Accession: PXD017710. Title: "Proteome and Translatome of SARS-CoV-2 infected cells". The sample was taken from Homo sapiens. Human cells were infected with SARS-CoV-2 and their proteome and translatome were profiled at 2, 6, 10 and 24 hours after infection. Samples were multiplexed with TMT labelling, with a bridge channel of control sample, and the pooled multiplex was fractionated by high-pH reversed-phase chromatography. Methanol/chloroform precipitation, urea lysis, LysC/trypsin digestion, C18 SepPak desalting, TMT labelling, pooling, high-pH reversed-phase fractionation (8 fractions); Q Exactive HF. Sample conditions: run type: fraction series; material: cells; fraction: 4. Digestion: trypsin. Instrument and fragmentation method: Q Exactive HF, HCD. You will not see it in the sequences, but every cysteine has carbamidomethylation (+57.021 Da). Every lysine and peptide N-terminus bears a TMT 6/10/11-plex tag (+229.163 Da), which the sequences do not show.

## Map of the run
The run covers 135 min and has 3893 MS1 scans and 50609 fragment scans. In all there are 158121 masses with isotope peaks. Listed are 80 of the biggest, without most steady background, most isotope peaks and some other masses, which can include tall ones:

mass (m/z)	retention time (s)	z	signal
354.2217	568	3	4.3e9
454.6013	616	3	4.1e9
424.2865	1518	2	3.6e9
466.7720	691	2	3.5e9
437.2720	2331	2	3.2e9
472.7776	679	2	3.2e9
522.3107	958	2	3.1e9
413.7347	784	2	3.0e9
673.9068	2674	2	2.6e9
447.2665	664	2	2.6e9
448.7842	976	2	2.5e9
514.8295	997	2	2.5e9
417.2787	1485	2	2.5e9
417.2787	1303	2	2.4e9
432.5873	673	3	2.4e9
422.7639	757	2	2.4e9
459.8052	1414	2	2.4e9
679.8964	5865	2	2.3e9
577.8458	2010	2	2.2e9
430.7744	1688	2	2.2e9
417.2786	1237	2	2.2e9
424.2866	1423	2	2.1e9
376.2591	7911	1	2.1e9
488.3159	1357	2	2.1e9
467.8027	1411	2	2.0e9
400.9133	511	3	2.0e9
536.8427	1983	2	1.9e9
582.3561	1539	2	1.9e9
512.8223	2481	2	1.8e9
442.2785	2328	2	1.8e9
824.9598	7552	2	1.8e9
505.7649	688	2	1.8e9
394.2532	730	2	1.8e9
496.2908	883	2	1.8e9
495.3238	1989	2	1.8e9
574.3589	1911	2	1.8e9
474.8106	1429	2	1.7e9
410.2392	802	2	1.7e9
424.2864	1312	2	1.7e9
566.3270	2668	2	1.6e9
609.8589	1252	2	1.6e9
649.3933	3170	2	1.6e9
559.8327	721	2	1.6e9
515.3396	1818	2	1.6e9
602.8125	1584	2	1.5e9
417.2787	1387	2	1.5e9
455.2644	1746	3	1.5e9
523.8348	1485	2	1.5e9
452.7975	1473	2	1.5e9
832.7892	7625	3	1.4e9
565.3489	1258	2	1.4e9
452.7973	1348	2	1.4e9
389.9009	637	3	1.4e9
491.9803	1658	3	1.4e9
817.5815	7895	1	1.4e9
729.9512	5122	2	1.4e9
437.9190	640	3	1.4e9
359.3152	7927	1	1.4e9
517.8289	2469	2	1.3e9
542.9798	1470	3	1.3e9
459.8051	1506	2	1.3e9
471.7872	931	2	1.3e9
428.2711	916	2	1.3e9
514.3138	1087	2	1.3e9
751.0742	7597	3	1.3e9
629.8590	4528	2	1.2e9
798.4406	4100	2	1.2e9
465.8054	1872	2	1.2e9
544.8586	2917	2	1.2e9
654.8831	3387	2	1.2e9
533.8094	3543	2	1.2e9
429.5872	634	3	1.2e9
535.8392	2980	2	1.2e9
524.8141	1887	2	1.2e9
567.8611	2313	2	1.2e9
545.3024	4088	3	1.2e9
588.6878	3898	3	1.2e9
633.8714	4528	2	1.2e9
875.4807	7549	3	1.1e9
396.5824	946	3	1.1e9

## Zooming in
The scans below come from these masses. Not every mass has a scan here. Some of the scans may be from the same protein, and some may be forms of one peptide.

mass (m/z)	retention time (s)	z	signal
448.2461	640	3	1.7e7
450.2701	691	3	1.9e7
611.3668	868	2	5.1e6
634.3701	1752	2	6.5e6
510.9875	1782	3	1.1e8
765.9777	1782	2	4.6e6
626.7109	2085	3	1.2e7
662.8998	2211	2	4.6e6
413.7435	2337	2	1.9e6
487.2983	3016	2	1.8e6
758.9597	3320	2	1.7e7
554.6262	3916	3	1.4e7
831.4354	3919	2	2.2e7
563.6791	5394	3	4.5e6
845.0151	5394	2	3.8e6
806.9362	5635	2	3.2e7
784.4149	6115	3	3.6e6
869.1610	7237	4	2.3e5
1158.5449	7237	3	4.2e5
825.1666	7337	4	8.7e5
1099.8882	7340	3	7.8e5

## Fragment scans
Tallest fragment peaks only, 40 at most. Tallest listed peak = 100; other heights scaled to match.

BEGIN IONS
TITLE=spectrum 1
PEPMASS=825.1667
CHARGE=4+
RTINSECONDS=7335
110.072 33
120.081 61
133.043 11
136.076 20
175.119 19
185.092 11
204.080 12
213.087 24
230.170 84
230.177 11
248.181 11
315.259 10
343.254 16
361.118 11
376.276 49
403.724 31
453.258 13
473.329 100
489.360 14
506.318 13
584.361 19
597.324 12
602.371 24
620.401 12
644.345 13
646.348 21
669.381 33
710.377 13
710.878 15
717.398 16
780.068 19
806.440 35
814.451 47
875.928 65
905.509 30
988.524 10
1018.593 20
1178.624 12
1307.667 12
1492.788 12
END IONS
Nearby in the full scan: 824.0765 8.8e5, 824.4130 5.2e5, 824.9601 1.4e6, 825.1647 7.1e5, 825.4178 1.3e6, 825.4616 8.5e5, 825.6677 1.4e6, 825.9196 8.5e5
Sequence: LYYHVLGTDQSEDILCAEFPDEPK (0.99)
From: Prolyl endopeptidase (PREP, P48147)
Peak annotations:
imm H: 110.07
imm F: 120.08
imm C(cam): 133.04
imm Y: 136.08
PD-CO internal: 185.09
PD internal: 213.09
cleaved tag: 230.17
a1: 315.26
b1: 343.25
CAE internal: 361.12
y1: 376.28
b4++: 403.72
b5++: 453.26
y2: 473.33
b2: 506.32
y3-H2O: 584.36
y3: 602.37
b9++: 646.35
b3: 669.38
b10++: 710.38
b10++ 13C: 710.88
y4: 717.40
b4: 806.44
y5: 814.45
b13++: 875.93
b5: 905.51
b6: 1018.59

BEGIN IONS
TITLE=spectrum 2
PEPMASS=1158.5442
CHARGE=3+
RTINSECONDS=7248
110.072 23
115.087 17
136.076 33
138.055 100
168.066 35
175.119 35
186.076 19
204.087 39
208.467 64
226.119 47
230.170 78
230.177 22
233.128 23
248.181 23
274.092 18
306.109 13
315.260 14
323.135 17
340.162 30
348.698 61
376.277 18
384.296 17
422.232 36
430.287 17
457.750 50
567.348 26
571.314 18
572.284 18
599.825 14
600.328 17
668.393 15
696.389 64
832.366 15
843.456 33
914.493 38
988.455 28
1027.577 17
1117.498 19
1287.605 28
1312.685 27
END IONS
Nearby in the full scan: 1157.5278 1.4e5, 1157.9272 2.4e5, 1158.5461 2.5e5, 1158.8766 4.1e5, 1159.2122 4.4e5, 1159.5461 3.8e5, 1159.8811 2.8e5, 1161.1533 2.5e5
Sequence: ISHEFALNGNPQNPYCDGIEGVMEAYYR (0.99)
From: Copine-8 (CPNE8, Q86YQ8)
Peak annotations:
imm H: 110.07
imm Y: 136.08
y1: 175.12
PQ internal: 226.12
cleaved tag: 230.17
a1: 315.26
NPQ internal: 340.16
b4++: 348.70
b5++: 422.23
b2: 430.29
b6++: 457.75
b3: 567.35
b8++: 571.31
y4: 572.28
b9++: 599.83
b9++ 13C: 600.33
a4: 668.39
b4: 696.39
y6: 832.37
b5: 843.46
b6: 914.49
y8: 988.46
b7: 1027.58
y9: 1117.50
y11: 1287.61
b10: 1312.69

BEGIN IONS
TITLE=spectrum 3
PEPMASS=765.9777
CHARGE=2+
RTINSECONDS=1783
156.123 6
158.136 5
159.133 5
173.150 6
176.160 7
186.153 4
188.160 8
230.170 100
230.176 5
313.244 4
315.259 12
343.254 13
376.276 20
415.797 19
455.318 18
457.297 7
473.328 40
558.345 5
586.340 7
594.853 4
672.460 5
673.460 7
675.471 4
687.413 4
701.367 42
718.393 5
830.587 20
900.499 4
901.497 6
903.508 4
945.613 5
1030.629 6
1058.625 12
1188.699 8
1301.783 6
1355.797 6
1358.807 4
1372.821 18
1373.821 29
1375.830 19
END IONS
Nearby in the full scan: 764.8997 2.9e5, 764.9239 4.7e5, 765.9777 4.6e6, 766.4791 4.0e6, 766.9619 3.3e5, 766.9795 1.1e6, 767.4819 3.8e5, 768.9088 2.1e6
Sequence: LNEDKPK (0.99)
From: Peptidyl-prolyl cis-trans isomerase FKBP3 (FKBP3, Q00688)
Peak annotations:
cleaved tag: 230.17
a1: 315.26
b1: 343.25
y1: 376.28
y2-H2O: 455.32
b2: 457.30
y2: 473.33
a3: 558.35
b3: 586.34
y6++: 594.85
b4: 701.37
y3: 830.59
y4: 945.61
a5: 1030.63
b5: 1058.63
y6: 1188.70

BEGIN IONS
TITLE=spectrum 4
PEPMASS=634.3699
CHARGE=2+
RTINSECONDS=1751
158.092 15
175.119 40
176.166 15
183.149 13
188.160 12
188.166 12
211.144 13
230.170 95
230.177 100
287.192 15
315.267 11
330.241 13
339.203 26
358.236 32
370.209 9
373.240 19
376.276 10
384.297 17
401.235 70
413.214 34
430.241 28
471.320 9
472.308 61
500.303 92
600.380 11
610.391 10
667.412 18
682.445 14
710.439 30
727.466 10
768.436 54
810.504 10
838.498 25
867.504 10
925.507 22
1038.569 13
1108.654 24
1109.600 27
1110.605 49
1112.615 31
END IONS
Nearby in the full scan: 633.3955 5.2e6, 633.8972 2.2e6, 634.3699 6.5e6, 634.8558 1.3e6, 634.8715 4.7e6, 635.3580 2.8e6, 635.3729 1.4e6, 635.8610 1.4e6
Sequence: GNVPLQPSAR (0.99)
From: Myosin light chain kinase, smooth muscle (MYLK, Q15746)
Peak annotations:
y1-NH3: 158.09
y1: 175.12
PL-CO internal: 183.15
PL internal: 211.14
cleaved tag: 230.17
b1: 287.19
PLQ internal: 339.20
a2: 373.24
b2: 401.24
y4-NH3: 413.21
y4: 430.24
a3: 472.31
b3: 500.30
a5: 682.45
b5: 710.44
y7: 768.44
a6: 810.50
b6: 838.50
y8: 867.50

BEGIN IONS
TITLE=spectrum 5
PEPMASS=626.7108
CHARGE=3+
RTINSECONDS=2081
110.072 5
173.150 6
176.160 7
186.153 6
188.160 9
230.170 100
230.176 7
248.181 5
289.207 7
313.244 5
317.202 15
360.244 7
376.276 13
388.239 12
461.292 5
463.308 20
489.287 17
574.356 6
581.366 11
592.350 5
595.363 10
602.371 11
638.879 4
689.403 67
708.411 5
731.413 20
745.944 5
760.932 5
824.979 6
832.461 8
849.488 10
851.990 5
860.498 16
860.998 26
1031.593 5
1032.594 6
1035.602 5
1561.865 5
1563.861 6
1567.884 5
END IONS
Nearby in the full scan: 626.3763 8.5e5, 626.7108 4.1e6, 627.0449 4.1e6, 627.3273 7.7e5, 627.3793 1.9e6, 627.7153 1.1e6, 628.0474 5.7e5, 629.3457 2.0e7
Sequence: SATLETKPESK (0.99)
From: Interferon gamma receptor 1 (IFNGR1, P15260)
Peak annotations:
cleaved tag: 230.17
a1: 289.21
b1: 317.20
a2: 360.24
y1: 376.28
b2: 388.24
a3: 461.29
y2: 463.31
b3: 489.29
y6++: 574.36
y3: 592.35
b7++: 595.36
b4: 602.37
y7++: 638.88
y4: 689.40
b9++: 708.41
b5: 731.41
y9++: 745.94
b6: 832.46

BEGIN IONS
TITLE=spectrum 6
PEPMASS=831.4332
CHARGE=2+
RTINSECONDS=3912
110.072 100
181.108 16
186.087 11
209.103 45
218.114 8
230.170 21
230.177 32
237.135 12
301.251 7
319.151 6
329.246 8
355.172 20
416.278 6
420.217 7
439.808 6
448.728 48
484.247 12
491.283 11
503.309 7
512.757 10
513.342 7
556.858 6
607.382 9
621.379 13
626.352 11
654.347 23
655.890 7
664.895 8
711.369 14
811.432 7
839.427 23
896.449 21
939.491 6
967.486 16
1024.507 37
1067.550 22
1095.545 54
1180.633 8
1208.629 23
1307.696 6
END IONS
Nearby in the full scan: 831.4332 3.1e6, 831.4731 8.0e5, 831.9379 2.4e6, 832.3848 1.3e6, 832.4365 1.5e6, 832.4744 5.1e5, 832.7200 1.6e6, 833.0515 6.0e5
Sequence: GFGYGQGAGALVHAQ (0.99)
From: Cysteine and glycine-rich protein 2 (CSRP2, Q16527)
Peak annotations:
imm H: 110.07
HA-CO internal: 181.11
GQ internal: 186.09
HA internal: 209.10
y2: 218.11
cleaved tag: 230.17
VH internal: 237.14
y3: 355.17
b3: 491.28
a4: 626.35
b4: 654.35
b5: 711.37
a6: 811.43
b6: 839.43
b7: 896.45
a8: 939.49
b8: 967.49
b9: 1024.51
a10: 1067.55
b10: 1095.55
a11: 1180.63
b11: 1208.63
b12: 1307.70

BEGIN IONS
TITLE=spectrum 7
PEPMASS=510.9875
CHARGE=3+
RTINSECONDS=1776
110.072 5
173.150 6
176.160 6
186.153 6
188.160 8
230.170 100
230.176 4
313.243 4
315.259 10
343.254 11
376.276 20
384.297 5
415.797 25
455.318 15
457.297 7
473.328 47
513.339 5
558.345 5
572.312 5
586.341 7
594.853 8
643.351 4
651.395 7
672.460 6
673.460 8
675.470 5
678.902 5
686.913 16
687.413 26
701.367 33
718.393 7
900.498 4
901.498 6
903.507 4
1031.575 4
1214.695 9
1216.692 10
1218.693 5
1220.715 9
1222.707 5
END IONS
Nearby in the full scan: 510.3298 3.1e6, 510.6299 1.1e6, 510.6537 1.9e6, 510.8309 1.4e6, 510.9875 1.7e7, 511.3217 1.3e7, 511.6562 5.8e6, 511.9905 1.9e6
The same neutral mass as scan 3, at another charge and at about the same time. Shared peaks include scan 3's b1, b2, b3, b4, y1, y2 and y6++.
Sequence: LNEDKPK (0.99)
From: Peptidyl-prolyl cis-trans isomerase FKBP3 (FKBP3, Q00688)
Peak annotations:
cleaved tag: 230.17
a1: 315.26
b1: 343.25
y1: 376.28
y3++: 415.80
y2-H2O: 455.32
b2: 457.30
y2: 473.33
a3: 558.35
b3: 586.34
y6++: 594.85
b4: 701.37

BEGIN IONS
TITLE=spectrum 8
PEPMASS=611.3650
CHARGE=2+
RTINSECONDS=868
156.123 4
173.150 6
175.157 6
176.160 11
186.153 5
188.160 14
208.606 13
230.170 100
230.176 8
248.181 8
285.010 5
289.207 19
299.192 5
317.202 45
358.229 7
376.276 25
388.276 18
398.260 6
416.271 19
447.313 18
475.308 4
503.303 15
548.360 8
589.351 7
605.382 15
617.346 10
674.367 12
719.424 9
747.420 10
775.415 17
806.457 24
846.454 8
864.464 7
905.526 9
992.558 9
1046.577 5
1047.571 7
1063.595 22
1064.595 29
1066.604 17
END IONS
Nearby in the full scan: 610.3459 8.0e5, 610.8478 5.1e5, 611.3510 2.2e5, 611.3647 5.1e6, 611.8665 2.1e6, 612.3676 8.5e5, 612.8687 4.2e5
Sequence: SVSNGTAK (0.99)
From: Transmembrane protein 87B (TMEM87B, Q96K49)
Peak annotations:
cleaved tag: 230.17
a1: 289.21
b1: 317.20
y1: 376.28
a2: 388.28
b2-H2O: 398.26
b2: 416.27
y2: 447.31
a3: 475.31
b3: 503.30
y3: 548.36
a4: 589.35
y4: 605.38
b4: 617.35
b5: 674.37
y5: 719.42
a6: 747.42
b6: 775.42
y6: 806.46
b7: 846.45
y7: 905.53

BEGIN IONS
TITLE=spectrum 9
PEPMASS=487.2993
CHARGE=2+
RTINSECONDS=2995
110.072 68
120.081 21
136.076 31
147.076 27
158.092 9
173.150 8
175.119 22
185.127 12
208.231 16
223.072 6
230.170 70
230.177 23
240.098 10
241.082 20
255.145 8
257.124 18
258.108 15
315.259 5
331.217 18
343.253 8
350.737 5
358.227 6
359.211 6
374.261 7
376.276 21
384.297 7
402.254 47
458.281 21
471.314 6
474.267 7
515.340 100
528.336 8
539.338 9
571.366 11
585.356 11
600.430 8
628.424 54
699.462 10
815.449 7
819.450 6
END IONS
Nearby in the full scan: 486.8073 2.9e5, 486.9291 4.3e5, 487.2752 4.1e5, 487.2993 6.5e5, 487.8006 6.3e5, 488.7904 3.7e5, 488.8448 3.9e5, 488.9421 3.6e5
Sequence: TALLAQQ (0.98)
From: Leucine-rich repeat flightless-interacting protein 2 (LRRFIP2, Q9Y608)
Peak annotations:
y1: 147.08
cleaved tag: 230.17
y2-H2O: 257.12
y2-NH3: 258.11
b1: 331.22
a2: 374.26
b2: 402.25
b3: 515.34
a4: 600.43
b4: 628.42
b5: 699.46

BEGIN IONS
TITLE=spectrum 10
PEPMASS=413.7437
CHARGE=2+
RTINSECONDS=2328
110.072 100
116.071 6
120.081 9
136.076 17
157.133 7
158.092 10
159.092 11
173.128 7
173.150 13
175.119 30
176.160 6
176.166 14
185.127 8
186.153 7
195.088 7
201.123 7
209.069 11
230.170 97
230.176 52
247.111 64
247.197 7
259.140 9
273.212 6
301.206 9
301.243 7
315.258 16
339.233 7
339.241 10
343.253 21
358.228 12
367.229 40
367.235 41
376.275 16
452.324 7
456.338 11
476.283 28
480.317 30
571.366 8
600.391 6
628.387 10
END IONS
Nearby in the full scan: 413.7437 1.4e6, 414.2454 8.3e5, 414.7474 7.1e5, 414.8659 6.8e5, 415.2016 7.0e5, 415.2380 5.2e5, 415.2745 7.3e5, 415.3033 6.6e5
Sequence: no confident match

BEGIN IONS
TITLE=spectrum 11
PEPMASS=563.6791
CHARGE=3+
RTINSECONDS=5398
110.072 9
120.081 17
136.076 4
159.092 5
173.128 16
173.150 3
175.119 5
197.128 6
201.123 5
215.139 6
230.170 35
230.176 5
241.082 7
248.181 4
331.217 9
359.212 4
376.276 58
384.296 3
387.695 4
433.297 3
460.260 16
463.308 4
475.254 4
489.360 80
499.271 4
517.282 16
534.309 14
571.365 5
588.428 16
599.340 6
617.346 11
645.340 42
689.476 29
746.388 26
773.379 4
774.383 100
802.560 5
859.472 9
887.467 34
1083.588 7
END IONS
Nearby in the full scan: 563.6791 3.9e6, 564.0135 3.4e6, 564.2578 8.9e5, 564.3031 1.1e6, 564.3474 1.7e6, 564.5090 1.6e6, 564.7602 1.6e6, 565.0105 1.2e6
Sequence: TEGQELITVIK (0.99)
From: Interferon gamma receptor 1 (IFNGR1, P15260)
Peak annotations:
TV-CO internal: 173.13
IT-H2O internal: 197.13
TV internal: 201.12
IT internal: 215.14
cleaved tag: 230.17
b1: 331.22
y1: 376.28
b2: 460.26
y2: 489.36
b3-H2O: 499.27
b3: 517.28
y3: 588.43
a4: 617.35
b4: 645.34
y4: 689.48
a5: 746.39
b5: 774.38
y5: 802.56
a6: 859.47
b6: 887.47
b8-H2O: 1083.59

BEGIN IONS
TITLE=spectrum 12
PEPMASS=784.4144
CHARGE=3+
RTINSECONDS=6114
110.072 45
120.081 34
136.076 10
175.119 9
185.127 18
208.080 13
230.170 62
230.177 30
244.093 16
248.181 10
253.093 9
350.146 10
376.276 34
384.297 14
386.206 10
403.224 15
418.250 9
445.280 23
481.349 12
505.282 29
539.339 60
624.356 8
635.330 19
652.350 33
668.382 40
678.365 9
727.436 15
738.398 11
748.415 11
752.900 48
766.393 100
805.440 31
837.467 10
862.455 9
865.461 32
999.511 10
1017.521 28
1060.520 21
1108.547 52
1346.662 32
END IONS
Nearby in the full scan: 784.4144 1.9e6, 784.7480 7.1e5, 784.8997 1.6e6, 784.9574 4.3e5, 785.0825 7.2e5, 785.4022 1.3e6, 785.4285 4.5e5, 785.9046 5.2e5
Sequence: STSFNVQDLLPDHEYK (0.99)
From: Myosin light chain kinase, smooth muscle (MYLK, Q15746)
Peak annotations:
imm H: 110.07
imm F: 120.08
imm Y: 136.08
cleaved tag: 230.17
QD internal: 244.09
DH internal: 253.09
PDH internal: 350.15
y1: 376.28
y4++: 403.22
b2: 418.25
b3: 505.28
y2: 539.34
a4: 624.36
b4: 652.35
y3: 668.38
a5: 738.40
b5: 766.39
y4: 805.44
a6: 837.47
b6: 865.46
y6-H2O: 999.51
y6: 1017.52
b8: 1108.55

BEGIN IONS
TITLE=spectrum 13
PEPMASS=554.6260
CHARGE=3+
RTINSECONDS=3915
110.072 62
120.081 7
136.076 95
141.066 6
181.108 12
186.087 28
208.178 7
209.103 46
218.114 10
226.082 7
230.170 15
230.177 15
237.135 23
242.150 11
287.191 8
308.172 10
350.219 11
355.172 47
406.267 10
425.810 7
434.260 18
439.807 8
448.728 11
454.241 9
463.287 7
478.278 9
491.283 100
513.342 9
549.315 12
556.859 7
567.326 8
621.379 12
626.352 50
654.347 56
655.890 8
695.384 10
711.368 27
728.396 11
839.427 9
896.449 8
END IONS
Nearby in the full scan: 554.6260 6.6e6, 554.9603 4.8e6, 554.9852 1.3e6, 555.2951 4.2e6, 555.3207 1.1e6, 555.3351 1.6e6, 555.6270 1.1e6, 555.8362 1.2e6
Same neutral mass as scan 6, at another charge and at about the same time. Recurring here: scan 6's b3, b4, b5, b6, b7, y2 and y3.
Sequence: GFGYGQGAGALVHAQ (0.99)
From: Cysteine and glycine-rich protein 2 (CSRP2, Q16527)
Peak annotations:
imm H: 110.07
imm F: 120.08
imm Y: 136.08
HA-CO internal: 181.11
GQ internal: 186.09
HA internal: 209.10
y2: 218.11
cleaved tag: 230.17
VH internal: 237.14
GAL internal: 242.15
b1: 287.19
VHA internal: 308.17
LVH internal: 350.22
y3: 355.17
a2: 406.27
b2: 434.26
y4: 454.24
a3: 463.29
b3: 491.28
y5: 567.33
a4: 626.35
b4: 654.35
y7: 695.38
b5: 711.37
b6: 839.43
b7: 896.45

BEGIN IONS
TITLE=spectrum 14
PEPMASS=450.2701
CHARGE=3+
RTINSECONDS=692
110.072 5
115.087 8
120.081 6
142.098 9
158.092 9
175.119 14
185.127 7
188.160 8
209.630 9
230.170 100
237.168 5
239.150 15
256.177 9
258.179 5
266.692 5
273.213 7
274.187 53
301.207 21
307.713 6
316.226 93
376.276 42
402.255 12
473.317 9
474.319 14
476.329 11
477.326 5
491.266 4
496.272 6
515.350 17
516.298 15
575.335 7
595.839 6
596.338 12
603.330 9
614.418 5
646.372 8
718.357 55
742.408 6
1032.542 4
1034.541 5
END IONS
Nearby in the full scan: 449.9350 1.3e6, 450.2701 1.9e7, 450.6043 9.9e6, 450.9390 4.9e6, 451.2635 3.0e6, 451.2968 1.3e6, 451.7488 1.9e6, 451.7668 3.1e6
Sequence: ATNSDVRK (0.99)
From: Myosin light chain kinase, smooth muscle (MYLK, Q15746)
Peak annotations:
cleaved tag: 230.17
VR internal: 256.18
y2-NH3++: 258.18
y2++: 266.69
a1: 273.21
b1: 301.21
y3-NH3++: 307.71
y3++: 316.23
y1: 376.28
b2: 402.26
y2-NH3: 515.35
b3: 516.30
a4: 575.34
b4: 603.33
y3-NH3: 614.42
b5: 718.36

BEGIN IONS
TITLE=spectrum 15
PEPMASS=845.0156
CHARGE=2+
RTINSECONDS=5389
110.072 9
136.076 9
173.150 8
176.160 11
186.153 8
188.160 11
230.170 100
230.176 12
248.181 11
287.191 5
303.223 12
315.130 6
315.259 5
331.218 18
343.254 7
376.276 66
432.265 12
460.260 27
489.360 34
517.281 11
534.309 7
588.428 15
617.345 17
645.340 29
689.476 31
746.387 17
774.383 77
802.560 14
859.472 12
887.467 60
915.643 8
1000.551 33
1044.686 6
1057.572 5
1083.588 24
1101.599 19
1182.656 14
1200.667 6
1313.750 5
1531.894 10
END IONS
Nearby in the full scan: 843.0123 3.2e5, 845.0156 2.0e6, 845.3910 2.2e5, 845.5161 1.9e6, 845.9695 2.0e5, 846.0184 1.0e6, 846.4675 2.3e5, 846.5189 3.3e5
The same neutral mass as scan 11, at another charge and at about the same time. Shared peaks include scan 11's b4, b5, b6, y1, y2, y3, y4 and y5.
Sequence: TEGQELITVIK (0.99)
From: Interferon gamma receptor 1 (IFNGR1, P15260)
Peak annotations:
cleaved tag: 230.17
a1: 303.22
EGQ internal: 315.13
b1: 331.22
y1: 376.28
a2: 432.27
b2: 460.26
y2: 489.36
b3: 517.28
y3: 588.43
a4: 617.35
b4: 645.34
y4: 689.48
a5: 746.39
b5: 774.38
y5: 802.56
a6: 859.47
b6: 887.47
y6: 915.64
b7: 1000.55
y7: 1044.69
b8-H2O: 1083.59
b8: 1101.60
b9-H2O: 1182.66
b9: 1200.67
b10: 1313.75

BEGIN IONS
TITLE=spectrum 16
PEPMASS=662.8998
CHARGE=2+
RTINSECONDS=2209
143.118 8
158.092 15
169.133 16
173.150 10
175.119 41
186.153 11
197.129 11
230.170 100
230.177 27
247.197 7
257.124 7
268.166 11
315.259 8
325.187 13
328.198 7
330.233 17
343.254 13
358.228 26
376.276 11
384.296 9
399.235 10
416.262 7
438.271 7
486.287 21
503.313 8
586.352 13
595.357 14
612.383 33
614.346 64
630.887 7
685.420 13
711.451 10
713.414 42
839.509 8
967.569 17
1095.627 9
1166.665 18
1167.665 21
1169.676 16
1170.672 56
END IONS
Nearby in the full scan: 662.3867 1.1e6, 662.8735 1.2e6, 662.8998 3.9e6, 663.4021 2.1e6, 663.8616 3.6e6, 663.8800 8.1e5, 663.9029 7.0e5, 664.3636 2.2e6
Sequence: QQQVPVAGIR (0.99)
From: Mediator of RNA polymerase II transcription subunit 20 (MED20, Q9H944)
Peak annotations:
y1-NH3: 158.09
VP-CO internal: 169.13
y1: 175.12
VP internal: 197.13
cleaved tag: 230.17
QQ internal: 257.12
PVA internal: 268.17
QVP internal: 325.19
y3-NH3: 328.20
a1: 330.23
b1: 358.23
y4-NH3: 399.24
y4: 416.26
PVAGI internal: 438.27
b2: 486.29
a3: 586.35
y6-NH3: 595.36
y6: 612.38
b3: 614.35
a4: 685.42
y7: 711.45
b4: 713.41
y8: 839.51
y9: 967.57

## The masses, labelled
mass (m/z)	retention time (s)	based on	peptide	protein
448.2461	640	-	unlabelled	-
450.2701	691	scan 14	ATNSDVRK	MYLK
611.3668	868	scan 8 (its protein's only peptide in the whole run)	SVSNGTAK	TMEM87B (rests on one peptide)
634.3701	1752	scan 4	GNVPLQPSAR	MYLK
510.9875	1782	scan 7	LNEDKPK	FKBP3
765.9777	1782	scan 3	LNEDKPK	FKBP3
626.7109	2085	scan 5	SATLETKPESK	IFNGR1
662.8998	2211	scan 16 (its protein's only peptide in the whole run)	QQQVPVAGIR	MED20 (rests on one peptide)
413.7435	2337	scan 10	unlabelled	-
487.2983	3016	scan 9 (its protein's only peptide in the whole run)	TALLAQQ	LRRFIP2 (rests on one peptide)
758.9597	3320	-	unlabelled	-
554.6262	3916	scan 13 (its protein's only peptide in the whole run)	GFGYGQGAGALVHAQ	CSRP2 (rests on one peptide)
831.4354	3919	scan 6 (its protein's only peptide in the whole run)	GFGYGQGAGALVHAQ	CSRP2 (rests on one peptide)
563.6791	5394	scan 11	TEGQELITVIK	IFNGR1
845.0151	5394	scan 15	TEGQELITVIK	IFNGR1
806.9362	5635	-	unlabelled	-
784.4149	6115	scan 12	STSFNVQDLLPDHEYK	MYLK
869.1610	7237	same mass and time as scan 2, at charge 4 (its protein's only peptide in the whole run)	ISHEFALNGNPQNPYCDGIEGVMEAYYR	CPNE8 (rests on one peptide)
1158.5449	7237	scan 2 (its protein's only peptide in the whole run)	ISHEFALNGNPQNPYCDGIEGVMEAYYR	CPNE8 (rests on one peptide)
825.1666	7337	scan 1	LYYHVLGTDQSEDILCAEFPDEPK	PREP
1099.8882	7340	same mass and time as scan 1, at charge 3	LYYHVLGTDQSEDILCAEFPDEPK	PREP

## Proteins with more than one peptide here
- Scans 4, 12 and 14: 3 peptides of Myosin light chain kinase, smooth muscle (MYLK, Q15746). These scans cover residues 197-206, 266-273 and 1386-1401 of its 1914 residues.
- Scans 5, 11 and 15: 2 peptides of Interferon gamma receptor 1 (IFNGR1, P15260). These scans cover residues 293-303 and 440-450 of its 489 residues.